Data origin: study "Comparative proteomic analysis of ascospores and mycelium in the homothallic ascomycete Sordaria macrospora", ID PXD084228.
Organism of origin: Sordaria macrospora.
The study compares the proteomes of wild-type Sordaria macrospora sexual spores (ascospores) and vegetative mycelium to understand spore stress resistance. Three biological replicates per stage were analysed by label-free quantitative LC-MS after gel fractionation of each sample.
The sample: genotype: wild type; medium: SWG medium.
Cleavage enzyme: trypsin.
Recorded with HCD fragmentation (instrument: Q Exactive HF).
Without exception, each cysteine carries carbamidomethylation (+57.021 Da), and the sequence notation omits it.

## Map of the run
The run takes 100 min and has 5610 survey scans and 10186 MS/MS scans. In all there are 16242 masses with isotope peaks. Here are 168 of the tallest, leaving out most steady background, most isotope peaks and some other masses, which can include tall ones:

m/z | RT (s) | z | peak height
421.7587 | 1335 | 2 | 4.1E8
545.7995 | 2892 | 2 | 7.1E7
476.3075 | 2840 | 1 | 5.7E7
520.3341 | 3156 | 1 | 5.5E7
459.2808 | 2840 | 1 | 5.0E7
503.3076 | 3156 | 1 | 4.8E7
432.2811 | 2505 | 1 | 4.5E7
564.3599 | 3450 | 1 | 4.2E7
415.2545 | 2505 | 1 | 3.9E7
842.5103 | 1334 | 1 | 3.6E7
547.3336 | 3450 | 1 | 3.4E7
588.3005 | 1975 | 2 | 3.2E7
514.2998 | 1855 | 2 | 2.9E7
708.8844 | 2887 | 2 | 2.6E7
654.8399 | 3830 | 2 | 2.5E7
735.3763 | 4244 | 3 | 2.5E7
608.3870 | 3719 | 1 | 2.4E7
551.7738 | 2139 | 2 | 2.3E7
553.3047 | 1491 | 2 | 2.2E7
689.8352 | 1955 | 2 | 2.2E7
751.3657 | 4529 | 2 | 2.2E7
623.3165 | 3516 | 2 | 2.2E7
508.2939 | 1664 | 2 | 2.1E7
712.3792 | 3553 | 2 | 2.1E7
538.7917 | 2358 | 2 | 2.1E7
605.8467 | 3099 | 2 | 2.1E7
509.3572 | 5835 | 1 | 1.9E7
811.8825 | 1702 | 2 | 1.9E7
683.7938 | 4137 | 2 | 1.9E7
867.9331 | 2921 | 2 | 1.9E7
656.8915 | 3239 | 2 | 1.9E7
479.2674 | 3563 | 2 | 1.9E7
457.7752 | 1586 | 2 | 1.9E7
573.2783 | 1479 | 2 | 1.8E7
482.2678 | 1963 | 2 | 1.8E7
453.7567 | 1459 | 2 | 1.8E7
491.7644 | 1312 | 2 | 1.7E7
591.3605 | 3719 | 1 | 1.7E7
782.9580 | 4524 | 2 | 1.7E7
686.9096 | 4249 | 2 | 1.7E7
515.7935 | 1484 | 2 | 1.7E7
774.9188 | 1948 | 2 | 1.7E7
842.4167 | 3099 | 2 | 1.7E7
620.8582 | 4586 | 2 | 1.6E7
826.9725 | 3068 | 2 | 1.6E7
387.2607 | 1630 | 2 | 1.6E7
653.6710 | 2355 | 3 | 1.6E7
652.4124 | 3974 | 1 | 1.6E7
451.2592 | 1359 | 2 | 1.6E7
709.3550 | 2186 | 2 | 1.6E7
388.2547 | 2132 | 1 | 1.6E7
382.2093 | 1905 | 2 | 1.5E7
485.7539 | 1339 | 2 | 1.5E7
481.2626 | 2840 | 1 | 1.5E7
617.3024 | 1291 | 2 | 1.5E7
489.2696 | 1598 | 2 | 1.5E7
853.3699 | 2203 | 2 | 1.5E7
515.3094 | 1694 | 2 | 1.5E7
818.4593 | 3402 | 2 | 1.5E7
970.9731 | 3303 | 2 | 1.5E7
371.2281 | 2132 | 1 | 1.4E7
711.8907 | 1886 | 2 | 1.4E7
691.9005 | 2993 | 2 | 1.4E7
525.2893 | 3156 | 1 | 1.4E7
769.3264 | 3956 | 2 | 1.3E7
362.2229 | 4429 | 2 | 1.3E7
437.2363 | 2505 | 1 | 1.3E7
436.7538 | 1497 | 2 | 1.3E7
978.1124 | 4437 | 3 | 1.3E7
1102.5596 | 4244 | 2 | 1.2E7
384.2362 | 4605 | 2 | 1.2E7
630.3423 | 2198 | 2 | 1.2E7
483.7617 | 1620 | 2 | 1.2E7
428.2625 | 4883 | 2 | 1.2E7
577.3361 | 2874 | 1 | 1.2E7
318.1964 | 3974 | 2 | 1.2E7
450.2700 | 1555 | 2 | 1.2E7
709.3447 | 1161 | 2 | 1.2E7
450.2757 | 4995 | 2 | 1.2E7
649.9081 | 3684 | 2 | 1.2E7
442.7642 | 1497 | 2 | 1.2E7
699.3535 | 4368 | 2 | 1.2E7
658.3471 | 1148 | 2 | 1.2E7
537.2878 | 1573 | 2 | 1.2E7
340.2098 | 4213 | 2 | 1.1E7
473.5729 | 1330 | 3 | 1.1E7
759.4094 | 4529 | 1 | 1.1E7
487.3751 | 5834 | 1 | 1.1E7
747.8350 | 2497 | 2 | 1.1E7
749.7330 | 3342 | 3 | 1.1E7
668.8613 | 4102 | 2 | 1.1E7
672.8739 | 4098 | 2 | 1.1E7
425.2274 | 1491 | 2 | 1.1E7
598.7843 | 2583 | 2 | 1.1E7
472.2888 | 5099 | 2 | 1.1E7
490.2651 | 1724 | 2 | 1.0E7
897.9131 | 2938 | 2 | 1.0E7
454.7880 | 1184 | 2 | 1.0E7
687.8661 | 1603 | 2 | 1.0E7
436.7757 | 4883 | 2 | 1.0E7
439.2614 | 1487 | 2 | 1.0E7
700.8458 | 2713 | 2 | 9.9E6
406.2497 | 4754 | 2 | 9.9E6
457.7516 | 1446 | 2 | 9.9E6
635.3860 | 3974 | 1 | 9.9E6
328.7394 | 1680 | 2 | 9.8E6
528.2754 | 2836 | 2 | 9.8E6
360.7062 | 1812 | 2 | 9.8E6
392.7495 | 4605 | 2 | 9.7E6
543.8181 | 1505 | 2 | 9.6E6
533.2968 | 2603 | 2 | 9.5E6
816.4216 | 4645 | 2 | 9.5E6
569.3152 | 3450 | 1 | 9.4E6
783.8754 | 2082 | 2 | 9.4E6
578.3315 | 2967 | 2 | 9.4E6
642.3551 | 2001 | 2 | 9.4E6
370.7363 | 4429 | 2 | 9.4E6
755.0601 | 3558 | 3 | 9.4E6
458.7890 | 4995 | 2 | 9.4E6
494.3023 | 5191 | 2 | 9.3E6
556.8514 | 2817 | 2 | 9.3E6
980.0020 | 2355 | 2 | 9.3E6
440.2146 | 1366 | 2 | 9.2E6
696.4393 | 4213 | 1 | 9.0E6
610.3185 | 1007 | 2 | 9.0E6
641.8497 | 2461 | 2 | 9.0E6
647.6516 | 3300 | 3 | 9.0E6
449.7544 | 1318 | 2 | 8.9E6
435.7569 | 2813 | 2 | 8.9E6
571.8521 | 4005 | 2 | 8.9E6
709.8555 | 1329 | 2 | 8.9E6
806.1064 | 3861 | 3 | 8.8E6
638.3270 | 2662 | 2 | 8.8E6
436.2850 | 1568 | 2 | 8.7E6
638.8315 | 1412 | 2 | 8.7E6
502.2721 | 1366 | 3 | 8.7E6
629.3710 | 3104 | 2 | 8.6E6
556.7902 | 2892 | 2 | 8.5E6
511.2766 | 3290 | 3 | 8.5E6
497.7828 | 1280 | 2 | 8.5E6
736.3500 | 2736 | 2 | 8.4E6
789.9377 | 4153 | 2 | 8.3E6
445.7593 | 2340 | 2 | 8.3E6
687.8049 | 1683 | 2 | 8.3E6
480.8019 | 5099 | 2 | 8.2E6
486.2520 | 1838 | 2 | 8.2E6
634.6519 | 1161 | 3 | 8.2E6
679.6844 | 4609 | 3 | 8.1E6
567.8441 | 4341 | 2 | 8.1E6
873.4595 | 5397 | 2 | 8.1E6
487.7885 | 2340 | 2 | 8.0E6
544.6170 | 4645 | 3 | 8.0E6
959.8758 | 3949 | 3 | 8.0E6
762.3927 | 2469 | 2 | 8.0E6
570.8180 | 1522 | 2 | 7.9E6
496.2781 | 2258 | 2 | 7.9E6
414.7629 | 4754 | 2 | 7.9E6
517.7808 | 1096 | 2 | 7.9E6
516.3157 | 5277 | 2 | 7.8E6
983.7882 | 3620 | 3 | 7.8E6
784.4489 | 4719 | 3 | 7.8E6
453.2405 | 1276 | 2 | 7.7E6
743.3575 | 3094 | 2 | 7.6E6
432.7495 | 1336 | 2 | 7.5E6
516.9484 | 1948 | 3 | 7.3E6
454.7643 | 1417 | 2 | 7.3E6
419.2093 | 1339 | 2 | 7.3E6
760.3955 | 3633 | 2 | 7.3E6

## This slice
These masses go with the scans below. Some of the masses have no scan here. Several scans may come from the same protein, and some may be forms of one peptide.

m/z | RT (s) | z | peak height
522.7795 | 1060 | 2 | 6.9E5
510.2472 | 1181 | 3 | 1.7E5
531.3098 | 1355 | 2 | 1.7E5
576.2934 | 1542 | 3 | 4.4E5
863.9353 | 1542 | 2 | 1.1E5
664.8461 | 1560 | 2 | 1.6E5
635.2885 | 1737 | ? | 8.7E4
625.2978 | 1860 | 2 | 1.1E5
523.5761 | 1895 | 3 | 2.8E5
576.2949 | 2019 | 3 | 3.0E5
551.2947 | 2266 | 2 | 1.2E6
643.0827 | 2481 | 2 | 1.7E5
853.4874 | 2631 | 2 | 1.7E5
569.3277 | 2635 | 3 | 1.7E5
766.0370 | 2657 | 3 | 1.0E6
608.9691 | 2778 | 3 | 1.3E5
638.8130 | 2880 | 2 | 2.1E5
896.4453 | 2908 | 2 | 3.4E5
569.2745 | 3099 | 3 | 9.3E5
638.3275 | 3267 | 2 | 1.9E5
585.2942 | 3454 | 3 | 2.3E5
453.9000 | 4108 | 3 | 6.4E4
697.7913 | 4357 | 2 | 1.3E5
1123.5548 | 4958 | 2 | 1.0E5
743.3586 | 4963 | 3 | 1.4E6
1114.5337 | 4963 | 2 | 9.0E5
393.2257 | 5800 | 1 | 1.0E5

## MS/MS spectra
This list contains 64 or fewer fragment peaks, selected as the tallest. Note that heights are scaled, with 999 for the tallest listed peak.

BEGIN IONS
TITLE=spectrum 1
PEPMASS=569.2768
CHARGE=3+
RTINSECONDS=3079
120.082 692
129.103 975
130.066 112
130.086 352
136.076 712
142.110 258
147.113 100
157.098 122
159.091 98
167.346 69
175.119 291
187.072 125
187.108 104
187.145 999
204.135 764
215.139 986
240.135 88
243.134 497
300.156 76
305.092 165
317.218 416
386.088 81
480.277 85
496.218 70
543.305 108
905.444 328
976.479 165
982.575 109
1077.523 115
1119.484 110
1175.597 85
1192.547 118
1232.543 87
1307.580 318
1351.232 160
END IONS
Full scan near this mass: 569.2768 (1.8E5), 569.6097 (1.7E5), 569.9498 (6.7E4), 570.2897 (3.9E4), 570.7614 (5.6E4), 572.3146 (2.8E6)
Assignments: no assignments
Assignment: no confident match

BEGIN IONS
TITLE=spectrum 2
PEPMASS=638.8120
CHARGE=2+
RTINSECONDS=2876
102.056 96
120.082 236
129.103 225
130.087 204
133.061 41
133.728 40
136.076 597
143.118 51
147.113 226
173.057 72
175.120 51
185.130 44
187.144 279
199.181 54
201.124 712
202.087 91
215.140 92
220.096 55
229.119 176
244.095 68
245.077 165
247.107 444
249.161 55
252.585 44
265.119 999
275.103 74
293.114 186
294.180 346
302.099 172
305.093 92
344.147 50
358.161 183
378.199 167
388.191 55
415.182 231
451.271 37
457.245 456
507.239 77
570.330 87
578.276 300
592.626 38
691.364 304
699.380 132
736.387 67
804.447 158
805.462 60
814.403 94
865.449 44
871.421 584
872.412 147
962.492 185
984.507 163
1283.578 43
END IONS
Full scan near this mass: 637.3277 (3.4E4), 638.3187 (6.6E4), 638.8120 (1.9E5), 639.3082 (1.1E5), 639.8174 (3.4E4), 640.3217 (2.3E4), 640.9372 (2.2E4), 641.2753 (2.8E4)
Assignments: 102.056 = a1, 120.082 = imm F, 129.103 = y1-H2O, 130.087 = y1-NH3, 136.076 = imm Y, 147.113 = y1, 173.057 = int. GD, 245.077 = int. DE, 265.119 = a2, 275.103 = b2-H2O, 293.114 = b2, 294.180 = y2, 302.099 = int. GDE, 358.161 = int. DEI, 378.199 = a3, 388.191 = b3-H2O, 415.182 = int. LGDE, 457.245 = y3, 570.330 = y4, 699.380 = y5, 814.403 = y6, 871.421 = y7, 984.507 = y8
Assignment: EYLGDEIYFK
Certainty: very high
Protein: Uncharacterized protein (SMACR_06739, A0A8S8ZQ51)

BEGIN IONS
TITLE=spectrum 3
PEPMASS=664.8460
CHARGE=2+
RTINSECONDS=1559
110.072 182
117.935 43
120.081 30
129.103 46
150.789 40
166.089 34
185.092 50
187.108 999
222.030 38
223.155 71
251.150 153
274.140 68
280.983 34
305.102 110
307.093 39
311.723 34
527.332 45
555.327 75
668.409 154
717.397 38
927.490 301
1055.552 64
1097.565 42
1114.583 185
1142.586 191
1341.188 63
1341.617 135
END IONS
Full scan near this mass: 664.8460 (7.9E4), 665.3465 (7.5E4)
Assignments: 185.092 = int. SP, 187.108 = y2, 274.140 = y3, 527.332 = a5, 555.327 = b5, 668.409 = b6, 927.490 = b9, 1055.552 = b10, 1114.583 = a11, 1142.586 = b11
Assignment: RVEGILSGDQSPA
Certainty: high
Protein: Thiamine-binding protein domain-containing protein (SMACR_12112, A0A8S8ZRD3)

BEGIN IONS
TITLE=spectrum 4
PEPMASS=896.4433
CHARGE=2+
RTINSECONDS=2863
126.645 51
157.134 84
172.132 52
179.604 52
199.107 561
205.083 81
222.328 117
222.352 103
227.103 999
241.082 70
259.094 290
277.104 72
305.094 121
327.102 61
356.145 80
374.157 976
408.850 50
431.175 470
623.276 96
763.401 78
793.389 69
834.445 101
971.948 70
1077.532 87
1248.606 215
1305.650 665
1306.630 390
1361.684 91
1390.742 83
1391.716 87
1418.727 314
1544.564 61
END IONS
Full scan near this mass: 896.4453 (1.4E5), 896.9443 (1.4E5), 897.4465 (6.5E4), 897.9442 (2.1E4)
Assignments: no assignments
Assignment: no reliable match

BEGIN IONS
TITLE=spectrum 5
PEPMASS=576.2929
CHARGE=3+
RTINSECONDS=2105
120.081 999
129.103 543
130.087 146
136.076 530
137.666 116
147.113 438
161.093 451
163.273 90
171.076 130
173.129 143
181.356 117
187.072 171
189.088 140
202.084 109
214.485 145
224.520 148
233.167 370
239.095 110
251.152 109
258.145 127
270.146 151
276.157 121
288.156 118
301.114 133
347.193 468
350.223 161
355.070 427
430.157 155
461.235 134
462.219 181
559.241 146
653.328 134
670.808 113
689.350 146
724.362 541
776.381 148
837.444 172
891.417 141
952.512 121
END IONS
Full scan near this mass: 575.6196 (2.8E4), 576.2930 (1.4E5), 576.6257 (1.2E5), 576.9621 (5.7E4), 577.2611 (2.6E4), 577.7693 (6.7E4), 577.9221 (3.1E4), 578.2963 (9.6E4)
Assignments: 129.103 = y1-H2O, 130.087 = y1-NH3, 147.113 = y1, 161.093 = a2, 171.076 = b2-H2O, 187.072 = int. DA, 189.088 = b2, 202.084 = int. NS, 251.152 = int. LH, 258.145 = y2-H2O, 270.146 = b3-H2O, 276.157 = y2, 288.156 = b3, 301.114 = int. NN[Deamidated]A, 347.193 = y3, 430.157 = int. NN[Deamidated]AE, 462.219 = y4, 559.241 = y5-NH3, 653.328 = b6, 689.350 = y6, 724.362 = b7, 776.381 = y7, 837.444 = b8
Assignment: TSVLHDALNSINN[Deamidated]AEK
Certainty: moderate
Lower-ranked matches: TSVLHDALNSIN[Deamidated]NAEK, very low
Protein: 40S ribosomal protein S22 (SMACR_02193, A0A8S8ZTY7)

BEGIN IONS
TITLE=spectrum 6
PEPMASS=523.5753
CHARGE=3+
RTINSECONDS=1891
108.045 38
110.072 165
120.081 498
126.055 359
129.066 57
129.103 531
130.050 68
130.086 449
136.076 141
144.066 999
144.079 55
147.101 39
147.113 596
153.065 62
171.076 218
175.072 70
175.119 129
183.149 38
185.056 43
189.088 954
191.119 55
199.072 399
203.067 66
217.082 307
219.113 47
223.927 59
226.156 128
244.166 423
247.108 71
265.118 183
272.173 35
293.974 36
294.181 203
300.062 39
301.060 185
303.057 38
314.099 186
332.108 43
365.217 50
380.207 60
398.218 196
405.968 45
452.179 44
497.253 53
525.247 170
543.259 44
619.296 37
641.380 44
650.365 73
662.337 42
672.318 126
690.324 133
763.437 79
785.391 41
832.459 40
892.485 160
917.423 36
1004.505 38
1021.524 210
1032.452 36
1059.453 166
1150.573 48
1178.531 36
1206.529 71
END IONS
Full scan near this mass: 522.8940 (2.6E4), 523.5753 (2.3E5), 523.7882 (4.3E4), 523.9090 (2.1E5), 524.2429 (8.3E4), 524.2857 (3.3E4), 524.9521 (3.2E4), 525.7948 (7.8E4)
Assignments: 120.081 = imm F, 129.103 = y1-H2O, 130.086 = y1-NH3, 147.113 = y1, 175.072 = int. DS-CO, 185.056 = int. DS-H2O, 189.088 = a2, 191.119 = int. AF-CO, 199.072 = b2-H2O, 203.067 = int. DS, 217.082 = b2, 219.113 = int. AF, 294.181 = y2, 314.099 = b3-H2O, 332.108 = b3, 365.217 = y3, 619.296 = y10 2+, 650.365 = y5, 763.437 = y6, 892.485 = y7, 1004.505 = y8-NH3, 1021.524 = y8, 1150.573 = y9
Assignment: DTDSEEEIREAFK
Certainty: very high
Protein: Calmodulin (SMACR_04466, A0A8S8ZUQ1)

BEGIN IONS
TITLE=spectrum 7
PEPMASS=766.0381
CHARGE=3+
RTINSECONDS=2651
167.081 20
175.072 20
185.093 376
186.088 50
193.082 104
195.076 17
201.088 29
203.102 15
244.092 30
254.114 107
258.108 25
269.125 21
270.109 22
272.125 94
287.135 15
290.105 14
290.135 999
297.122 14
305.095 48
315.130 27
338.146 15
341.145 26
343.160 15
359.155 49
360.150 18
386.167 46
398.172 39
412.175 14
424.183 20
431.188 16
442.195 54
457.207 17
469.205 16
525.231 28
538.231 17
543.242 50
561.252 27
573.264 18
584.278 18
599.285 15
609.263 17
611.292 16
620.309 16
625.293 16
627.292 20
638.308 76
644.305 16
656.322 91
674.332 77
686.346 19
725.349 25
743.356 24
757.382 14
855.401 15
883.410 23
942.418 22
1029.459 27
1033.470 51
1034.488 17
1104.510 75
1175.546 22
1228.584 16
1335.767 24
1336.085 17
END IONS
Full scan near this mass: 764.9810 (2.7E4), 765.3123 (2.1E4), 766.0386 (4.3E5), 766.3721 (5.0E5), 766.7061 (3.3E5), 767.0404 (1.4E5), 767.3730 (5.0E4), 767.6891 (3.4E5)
Assignments: no assignments
Assignment: not identified

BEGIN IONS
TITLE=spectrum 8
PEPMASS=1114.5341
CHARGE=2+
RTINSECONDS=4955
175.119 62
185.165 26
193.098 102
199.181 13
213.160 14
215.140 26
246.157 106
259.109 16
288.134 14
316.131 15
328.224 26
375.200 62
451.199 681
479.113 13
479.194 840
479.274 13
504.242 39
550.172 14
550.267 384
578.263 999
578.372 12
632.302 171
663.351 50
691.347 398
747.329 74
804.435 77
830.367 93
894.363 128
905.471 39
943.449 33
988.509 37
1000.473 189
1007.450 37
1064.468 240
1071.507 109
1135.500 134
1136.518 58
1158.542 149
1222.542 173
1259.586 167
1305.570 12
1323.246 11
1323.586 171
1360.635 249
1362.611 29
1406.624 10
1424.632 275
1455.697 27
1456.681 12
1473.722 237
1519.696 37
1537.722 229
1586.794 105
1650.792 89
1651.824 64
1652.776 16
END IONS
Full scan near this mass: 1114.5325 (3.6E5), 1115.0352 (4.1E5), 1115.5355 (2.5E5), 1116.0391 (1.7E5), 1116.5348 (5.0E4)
Assignments: 175.119 = y1, 185.165 = int. VI-CO, 213.160 = int. VI, 215.140 = int. LT, 246.157 = y2, 259.109 = b2, 288.134 = a3, 316.131 = b3, 328.224 = int. ILT, 375.200 = y3, 451.199 = a4, 479.194 = b4, 504.242 = y4, 550.267 = a5, 578.263 = b5, 632.302 = y5, 663.351 = a6, 691.347 = b6, 747.329 = y6, 804.435 = b7, 830.367 = y7-CH4SO, 894.363 = y7, 905.471 = b8, 943.449 = y8-CH4SO, 988.509 = b9-H2O, 1000.473 = y9-CH4SO, 1007.450 = y8, 1064.468 = y9, 1071.507 = y10-CH4SO, 1135.500 = y10, 1158.542 = y11-CH4SO, 1222.542 = y11, 1259.586 = y12-CH4SO, 1305.570 = y12-H2O, 1323.586 = y12, 1360.635 = y13-CH4SO, 1406.624 = y13-H2O, 1424.632 = y13, 1473.722 = y14-CH4SO, 1537.722 = y14, 1650.792 = y15
Assignment: [Gln->pyro-Glu]-QFGYVILTTSAGIM[Oxidation]DQEEAR
Certainty: very high
Protein: 40S ribosomal protein S22 (SMACR_02193, A0A8S8ZTY7)

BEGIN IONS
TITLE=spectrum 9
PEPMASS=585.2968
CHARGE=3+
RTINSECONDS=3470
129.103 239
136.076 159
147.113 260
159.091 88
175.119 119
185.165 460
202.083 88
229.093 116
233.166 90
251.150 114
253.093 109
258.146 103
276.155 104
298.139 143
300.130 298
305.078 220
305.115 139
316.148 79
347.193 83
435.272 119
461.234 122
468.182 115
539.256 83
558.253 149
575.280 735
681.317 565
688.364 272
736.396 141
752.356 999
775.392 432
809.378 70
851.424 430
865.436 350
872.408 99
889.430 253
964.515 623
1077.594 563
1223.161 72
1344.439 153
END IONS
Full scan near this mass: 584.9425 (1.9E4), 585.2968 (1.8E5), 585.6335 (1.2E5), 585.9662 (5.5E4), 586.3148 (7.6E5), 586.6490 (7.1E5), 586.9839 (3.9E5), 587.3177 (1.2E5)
Assignments: 129.103 = y1-H2O, 147.113 = y1, 202.083 = int. NS, 229.093 = int. NN, 251.150 = int. LH, 253.093 = int. HD, 258.146 = y2-H2O, 276.155 = y2, 298.139 = b3-H2O, 300.130 = int. NNA, 316.148 = b3, 347.193 = y3, 461.234 = y4, 558.253 = y5-NH3, 575.280 = y5, 681.317 = b6, 688.364 = y6, 752.356 = b7, 775.392 = y7, 865.436 = b8, 872.408 = y8-NH3, 889.430 = y8
Assignment: [Formyl]-TSVLHDALNSINNAEK
Certainty: moderate
Lower-ranked matches: TS[Formyl]VLHDALNSINNAEK, very low
Protein: 40S ribosomal protein S22 (SMACR_02193, A0A8S8ZTY7)

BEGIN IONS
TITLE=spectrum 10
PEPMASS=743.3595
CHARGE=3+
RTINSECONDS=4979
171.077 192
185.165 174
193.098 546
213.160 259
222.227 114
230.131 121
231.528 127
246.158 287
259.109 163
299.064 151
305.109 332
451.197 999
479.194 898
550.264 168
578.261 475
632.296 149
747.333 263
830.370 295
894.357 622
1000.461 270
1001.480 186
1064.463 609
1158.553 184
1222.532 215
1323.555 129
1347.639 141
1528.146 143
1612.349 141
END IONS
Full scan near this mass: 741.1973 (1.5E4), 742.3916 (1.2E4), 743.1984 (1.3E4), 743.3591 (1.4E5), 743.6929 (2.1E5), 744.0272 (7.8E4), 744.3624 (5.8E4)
The same neutral mass as scan 8, at another charge and at about the same time. The peaks in common include that scan's b4, b5, y2, y5, y6, y7, y9 and y11.
Assignments: 185.165 = int. VI-CO, 213.160 = int. VI, 246.158 = y2, 259.109 = b2, 451.197 = a4, 479.194 = b4, 550.264 = a5, 578.261 = b5, 632.296 = y5, 747.333 = y6, 894.357 = y7, 1064.463 = y9, 1222.532 = y11
Assignment: [Gln->pyro-Glu]-QFGYVILTTSAGIM[Oxidation]DQEEAR
Certainty: high
Protein: 40S ribosomal protein S22 (SMACR_02193, A0A8S8ZTY7)

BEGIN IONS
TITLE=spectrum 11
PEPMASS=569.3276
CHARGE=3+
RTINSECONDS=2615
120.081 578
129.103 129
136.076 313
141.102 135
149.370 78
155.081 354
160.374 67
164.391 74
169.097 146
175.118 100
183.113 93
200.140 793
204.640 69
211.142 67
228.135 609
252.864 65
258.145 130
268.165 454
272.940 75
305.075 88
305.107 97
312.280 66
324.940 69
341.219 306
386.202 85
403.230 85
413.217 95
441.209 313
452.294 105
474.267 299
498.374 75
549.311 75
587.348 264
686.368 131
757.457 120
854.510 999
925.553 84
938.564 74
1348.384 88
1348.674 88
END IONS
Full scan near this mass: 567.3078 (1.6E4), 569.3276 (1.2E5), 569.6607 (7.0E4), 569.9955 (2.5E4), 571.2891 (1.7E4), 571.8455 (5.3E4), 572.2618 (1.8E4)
Assignments: 129.103 = y1-H2O, 141.102 = int. PA-CO, 155.081 = int. PG, 169.097 = int. PA, 200.140 = a2, 211.142 = int. LP, 228.135 = b2, 258.145 = y2-NH3, 268.165 = int. PGL, 341.219 = b3, 386.202 = y3-NH3, 403.230 = y3, 441.209 = int. PASNA, 474.267 = y4, 587.348 = y5, 757.457 = y7, 854.510 = y8, 925.553 = y9
Assignment: NILPASNAAPGLIAQQK
Certainty: very high
Protein: RPEL repeat protein (SMACR_07386, A0A8S8ZGV9)

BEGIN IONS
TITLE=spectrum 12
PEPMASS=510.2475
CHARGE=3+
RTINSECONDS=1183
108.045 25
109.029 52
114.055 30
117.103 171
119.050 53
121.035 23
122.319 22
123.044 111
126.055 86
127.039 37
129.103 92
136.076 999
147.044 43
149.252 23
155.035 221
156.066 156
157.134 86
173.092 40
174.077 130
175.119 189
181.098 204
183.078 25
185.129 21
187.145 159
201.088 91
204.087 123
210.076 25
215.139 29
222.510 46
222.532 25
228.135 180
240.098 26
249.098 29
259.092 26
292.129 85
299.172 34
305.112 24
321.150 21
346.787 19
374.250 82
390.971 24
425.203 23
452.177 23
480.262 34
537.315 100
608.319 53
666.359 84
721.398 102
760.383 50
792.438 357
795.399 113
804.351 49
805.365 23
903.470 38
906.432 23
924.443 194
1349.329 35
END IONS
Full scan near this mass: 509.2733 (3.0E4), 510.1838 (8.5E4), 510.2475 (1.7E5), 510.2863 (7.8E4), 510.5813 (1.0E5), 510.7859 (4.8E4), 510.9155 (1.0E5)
Assignments: 136.076 = imm Y, 175.119 = y1, 292.129 = b2, 374.250 = y3, 537.315 = y4, 666.359 = y5, 795.399 = y6, 906.432 = y7-H2O, 924.443 = y7
Assignment: YQEAIEEEYAKR
Certainty: very high
Protein: RPEL repeat protein (SMACR_07386, A0A8S8ZGV9)
Apparently also in the isolation window: VQALQAAYR [z=2] - 228.135 = b2, 299.172 = b3, 608.319 = y5, 721.398 = y6, 792.438 = y7

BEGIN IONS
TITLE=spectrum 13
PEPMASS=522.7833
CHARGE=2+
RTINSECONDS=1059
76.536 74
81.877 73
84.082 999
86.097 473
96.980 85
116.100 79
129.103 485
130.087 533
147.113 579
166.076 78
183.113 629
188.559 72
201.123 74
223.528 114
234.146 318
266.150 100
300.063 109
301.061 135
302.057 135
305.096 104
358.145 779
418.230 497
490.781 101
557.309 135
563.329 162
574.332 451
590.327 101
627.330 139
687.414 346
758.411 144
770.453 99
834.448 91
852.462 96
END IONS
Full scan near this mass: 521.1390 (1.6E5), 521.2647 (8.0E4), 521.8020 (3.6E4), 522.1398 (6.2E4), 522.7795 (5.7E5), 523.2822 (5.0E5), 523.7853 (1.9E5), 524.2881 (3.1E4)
Assignments: 84.082 = imm K-NH3, 86.097 = imm L/I, 129.103 = y1-H2O, 130.087 = y1-NH3, 147.113 = y1, 183.113 = a2, 234.146 = y2, 358.145 = b3, 418.230 = y4, 490.781 = prec-CH4SO 2+, 557.309 = y5-NH3, 563.329 = b5-CH4SO, 574.332 = y5, 627.330 = b5, 687.414 = y6, 770.453 = y7-CH4SO, 834.448 = y7
Assignment: [Gln->pyro-Glu]-QVM[Oxidation]IRPSSK
Certainty: high
Protein: 40S ribosomal protein S22 (SMACR_02193, A0A8S8ZTY7)

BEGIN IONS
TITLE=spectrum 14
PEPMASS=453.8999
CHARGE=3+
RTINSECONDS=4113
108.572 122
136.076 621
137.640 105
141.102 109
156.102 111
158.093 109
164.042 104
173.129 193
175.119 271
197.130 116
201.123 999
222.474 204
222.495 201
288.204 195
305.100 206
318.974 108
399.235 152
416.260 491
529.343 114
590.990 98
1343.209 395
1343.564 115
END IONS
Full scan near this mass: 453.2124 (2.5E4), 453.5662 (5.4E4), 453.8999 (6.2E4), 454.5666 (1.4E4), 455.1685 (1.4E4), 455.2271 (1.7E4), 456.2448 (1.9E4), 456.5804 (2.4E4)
Assignments: no assignments
Assignment: none found

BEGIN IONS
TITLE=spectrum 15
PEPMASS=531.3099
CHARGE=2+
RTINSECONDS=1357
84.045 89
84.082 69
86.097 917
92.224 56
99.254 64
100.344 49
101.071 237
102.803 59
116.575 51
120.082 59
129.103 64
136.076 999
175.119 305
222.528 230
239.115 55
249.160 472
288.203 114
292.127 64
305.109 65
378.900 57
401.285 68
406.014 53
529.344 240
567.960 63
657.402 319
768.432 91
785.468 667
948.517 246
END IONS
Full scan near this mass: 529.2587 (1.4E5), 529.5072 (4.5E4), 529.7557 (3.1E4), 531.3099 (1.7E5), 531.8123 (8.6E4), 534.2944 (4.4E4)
Assignments: 84.045 = imm Q-NH3, 86.097 = imm L/I, 101.071 = imm Q, 136.076 = imm Y, 175.119 = y1, 249.160 = a2, 288.203 = y2, 292.127 = int. YQ, 401.285 = y3, 529.344 = y4, 657.402 = y5, 768.432 = y6-NH3, 785.468 = y6, 948.517 = y7
Assignment: IYQQQILR
Certainty: very high
Protein: Uncharacterized protein (SMACR_09275, A0A8S8ZBW6)

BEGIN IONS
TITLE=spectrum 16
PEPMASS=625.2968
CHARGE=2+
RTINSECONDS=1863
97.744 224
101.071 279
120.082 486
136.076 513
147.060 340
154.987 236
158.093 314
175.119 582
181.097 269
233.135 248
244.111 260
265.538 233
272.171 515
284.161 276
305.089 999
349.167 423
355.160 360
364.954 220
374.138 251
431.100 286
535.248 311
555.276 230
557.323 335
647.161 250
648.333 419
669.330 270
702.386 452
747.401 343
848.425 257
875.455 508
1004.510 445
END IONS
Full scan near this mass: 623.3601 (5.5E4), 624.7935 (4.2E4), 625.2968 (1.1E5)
Assignments: no assignments
Assignment: not identified

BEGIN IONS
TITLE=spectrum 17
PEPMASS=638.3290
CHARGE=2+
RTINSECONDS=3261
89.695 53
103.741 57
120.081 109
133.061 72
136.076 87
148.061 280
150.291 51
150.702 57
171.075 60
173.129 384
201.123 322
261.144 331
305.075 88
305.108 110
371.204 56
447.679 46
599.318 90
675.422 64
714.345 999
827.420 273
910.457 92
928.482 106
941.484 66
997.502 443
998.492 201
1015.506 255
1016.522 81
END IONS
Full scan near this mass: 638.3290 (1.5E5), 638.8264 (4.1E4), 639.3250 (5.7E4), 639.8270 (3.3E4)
Assignments: 148.061 = y1, 173.129 = int. SL-CO, 201.123 = int. SL, 261.144 = y2, 371.204 = b3, 599.318 = b5, 714.345 = b6, 827.420 = b7, 910.457 = b8-H2O, 928.482 = b8, 997.502 = b9-H2O, 998.492 = b9-NH3, 1015.506 = b9
Assignment: RVDLDDLTSLE
Certainty: very high
Protein: Mitochondrial import protein 1 (SMACR_03177, A0A8S9A2F6)

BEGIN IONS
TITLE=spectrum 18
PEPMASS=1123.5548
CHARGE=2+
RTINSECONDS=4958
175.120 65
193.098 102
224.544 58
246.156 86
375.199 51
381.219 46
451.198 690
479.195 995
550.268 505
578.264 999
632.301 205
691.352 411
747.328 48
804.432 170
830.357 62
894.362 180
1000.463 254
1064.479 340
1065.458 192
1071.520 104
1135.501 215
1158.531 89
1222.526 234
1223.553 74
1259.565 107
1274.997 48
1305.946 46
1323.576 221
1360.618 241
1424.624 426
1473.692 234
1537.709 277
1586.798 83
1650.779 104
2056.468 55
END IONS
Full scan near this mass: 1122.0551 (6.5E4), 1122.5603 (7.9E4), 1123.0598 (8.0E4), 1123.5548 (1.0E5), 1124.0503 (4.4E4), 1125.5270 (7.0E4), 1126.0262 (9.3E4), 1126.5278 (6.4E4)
Assignments: 175.120 = y1, 246.156 = y2, 375.199 = y3, 479.195 = b4-NH3, 578.264 = b5-NH3, 632.301 = y5, 691.352 = b6-NH3, 747.328 = y6, 804.432 = b7-NH3, 894.362 = y7, 1000.463 = y9-CH4SO, 1064.479 = y9, 1135.501 = y10, 1158.531 = y11-CH4SO, 1222.526 = y11, 1323.576 = y12, 1424.624 = y13, 1537.709 = y14, 1586.798 = y15-CH4SO, 1650.779 = y15
Assignment: QFGYVILTTSAGIM[Oxidation]DQEEAR at M+1
Certainty: high
Protein: 40S ribosomal protein S22 (SMACR_02193, A0A8S8ZTY7)

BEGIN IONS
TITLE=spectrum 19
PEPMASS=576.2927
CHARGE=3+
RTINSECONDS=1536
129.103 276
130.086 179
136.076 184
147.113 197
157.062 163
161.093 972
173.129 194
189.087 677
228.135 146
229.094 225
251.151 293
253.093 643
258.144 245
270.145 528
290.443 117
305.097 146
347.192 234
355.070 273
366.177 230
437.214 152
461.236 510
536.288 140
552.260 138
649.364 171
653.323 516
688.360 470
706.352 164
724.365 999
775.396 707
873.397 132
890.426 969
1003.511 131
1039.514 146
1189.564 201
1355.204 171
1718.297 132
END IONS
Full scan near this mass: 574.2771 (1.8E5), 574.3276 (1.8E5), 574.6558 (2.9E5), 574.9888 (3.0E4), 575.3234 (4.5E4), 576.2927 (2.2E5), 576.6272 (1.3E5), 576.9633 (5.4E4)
Assignments: 129.103 = y1-H2O, 130.086 = y1-NH3, 147.113 = y1, 161.093 = a2, 189.087 = b2, 228.135 = int. IN, 229.094 = int. NN, 251.151 = int. LH, 253.093 = int. HD, 258.144 = y2-H2O, 270.145 = b3-H2O, 347.192 = y3, 366.177 = int. LHD, 437.214 = int. LHDA, 461.236 = y4, 653.323 = b6, 688.360 = y6, 706.352 = b7-H2O, 724.365 = b7, 775.396 = y7, 873.397 = y8-NH3, 890.426 = y8, 1003.511 = y9, 1039.514 = b10, 1189.564 = y11
Assignment: TSVLHDALN[Deamidated]SINNAEK
Certainty: very high
Protein: 40S ribosomal protein S22 (SMACR_02193, A0A8S8ZTY7)

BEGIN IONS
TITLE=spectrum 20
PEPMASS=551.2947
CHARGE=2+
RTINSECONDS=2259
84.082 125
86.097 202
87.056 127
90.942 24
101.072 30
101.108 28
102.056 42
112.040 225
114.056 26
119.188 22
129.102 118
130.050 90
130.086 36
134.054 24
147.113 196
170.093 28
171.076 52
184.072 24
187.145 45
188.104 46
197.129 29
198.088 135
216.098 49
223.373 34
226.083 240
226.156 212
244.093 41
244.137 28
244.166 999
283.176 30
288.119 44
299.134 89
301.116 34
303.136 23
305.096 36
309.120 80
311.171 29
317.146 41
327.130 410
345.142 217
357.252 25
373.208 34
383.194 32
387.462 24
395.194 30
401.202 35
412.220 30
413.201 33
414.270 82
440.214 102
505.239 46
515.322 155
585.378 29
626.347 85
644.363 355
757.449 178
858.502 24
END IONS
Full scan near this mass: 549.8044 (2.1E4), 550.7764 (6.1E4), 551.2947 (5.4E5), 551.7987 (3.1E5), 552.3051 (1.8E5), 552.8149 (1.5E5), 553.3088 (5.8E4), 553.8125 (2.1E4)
Assignments: 84.082 = imm K-NH3, 86.097 = imm L/I, 87.056 = imm N, 101.108 = imm K, 102.056 = a1, 129.102 = y1-H2O, 130.086 = y1-NH3, 147.113 = y1, 197.129 = int. VP, 216.098 = a2, 226.083 = b2-H2O, 244.093 = b2, 317.146 = a3, 327.130 = b3-H2O, 345.142 = b3, 440.214 = b4-H2O, 515.322 = y5, 626.347 = y6-H2O, 644.363 = y6, 757.449 = y7, 858.502 = y8
Assignment: ENTIEAVPTK
Certainty: low
Lower-ranked matches: ETNIEAVPTK, very low

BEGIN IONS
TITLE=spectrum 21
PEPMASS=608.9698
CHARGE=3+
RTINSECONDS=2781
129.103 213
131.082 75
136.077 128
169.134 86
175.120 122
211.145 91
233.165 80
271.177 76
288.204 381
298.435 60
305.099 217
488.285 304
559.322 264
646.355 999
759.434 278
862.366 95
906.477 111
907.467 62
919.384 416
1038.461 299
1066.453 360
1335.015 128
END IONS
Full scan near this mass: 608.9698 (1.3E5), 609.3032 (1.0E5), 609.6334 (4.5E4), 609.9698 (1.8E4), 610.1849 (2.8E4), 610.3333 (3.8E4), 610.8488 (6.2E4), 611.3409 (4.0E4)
Assignments: 175.120 = y1, 271.177 = y2-NH3, 288.204 = y2, 488.285 = y4, 559.322 = y5, 646.355 = y6, 759.434 = y7, 862.366 = b7, 919.384 = b8, 1038.461 = a9, 1066.453 = b9
Assignment: VFDRDNN[Deamidated]GFISAAELR
Certainty: high
Lower-ranked matches: VFDRDN[Deamidated]NGFISAAELR, very low
Protein: Calmodulin (SMACR_04466, A0A8S8ZUQ1)

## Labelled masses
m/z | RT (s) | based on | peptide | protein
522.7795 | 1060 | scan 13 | [Gln->pyro-Glu]-QVM[Oxidation]IRPSSK | 40S ribosomal protein S22 (A0A8S8ZTY7)
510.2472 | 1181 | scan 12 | YQEAIEEEYAKR | RPEL repeat protein (A0A8S8ZGV9)
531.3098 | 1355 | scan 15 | IYQQQILR | Uncharacterized protein (A0A8S8ZBW6)
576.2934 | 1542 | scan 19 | TSVLHDALN[Deamidated]SINNAEK | 40S ribosomal protein S22 (A0A8S8ZTY7)
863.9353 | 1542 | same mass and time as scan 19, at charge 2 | TSVLHDALN[Deamidated]SINNAEK | 40S ribosomal protein S22 (A0A8S8ZTY7)
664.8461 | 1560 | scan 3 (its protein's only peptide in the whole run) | RVEGILSGDQSPA | Thiamine-binding protein domain-containing protein (A0A8S8ZRD3) (rests on one peptide)
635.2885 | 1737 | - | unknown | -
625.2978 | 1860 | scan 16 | unknown | -
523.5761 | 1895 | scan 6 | DTDSEEEIREAFK | Calmodulin (A0A8S8ZUQ1)
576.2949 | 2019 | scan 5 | TSVLHDALNSINN[Deamidated]AEK (site uncertain) | 40S ribosomal protein S22 (A0A8S8ZTY7)
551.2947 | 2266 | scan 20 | ENTIEAVPTK (only a guess) | -
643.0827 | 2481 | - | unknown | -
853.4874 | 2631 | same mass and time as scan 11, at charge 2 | NILPASNAAPGLIAQQK | RPEL repeat protein (A0A8S8ZGV9)
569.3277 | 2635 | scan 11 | NILPASNAAPGLIAQQK | RPEL repeat protein (A0A8S8ZGV9)
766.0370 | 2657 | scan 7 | unknown | -
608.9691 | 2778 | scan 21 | VFDRDNN[Deamidated]GFISAAELR (site uncertain) | Calmodulin (A0A8S8ZUQ1)
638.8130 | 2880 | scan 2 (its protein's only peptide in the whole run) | EYLGDEIYFK | Uncharacterized protein (A0A8S8ZQ51) (rests on one peptide)
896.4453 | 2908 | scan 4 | unknown | -
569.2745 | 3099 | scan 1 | unknown | -
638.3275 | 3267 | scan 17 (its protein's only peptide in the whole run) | RVDLDDLTSLE | Mitochondrial import protein 1 (A0A8S9A2F6) (rests on one peptide)
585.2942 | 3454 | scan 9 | [Formyl]-TSVLHDALNSINNAEK (site uncertain) | 40S ribosomal protein S22 (A0A8S8ZTY7)
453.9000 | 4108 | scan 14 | unknown | -
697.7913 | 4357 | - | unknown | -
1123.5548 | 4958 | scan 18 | QFGYVILTTSAGIM[Oxidation]DQEEAR at M+1 | 40S ribosomal protein S22 (A0A8S8ZTY7)
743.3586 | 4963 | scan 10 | [Gln->pyro-Glu]-QFGYVILTTSAGIM[Oxidation]DQEEAR | 40S ribosomal protein S22 (A0A8S8ZTY7)
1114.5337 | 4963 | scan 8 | [Gln->pyro-Glu]-QFGYVILTTSAGIM[Oxidation]DQEEAR | 40S ribosomal protein S22 (A0A8S8ZTY7)
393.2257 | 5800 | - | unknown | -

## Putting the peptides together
- Scans 5, 8, 9, 10, 13, 18 and 19: 3 peptides of 40S ribosomal protein S22 (SMACR_02193, A0A8S8ZTY7). These scans cover residues 4-19, 24-32 and 98-117 of its 130 residues.
- Scans 6 and 21: 2 peptides of Calmodulin (SMACR_04466, A0A8S8ZUQ1). These scans cover residues 79-107 of its 149 residues.
- Scans 11 and 12: 2 peptides of RPEL repeat protein (SMACR_07386, A0A8S8ZGV9). These scans cover residues 49-65 and 106-117 of its 121 residues.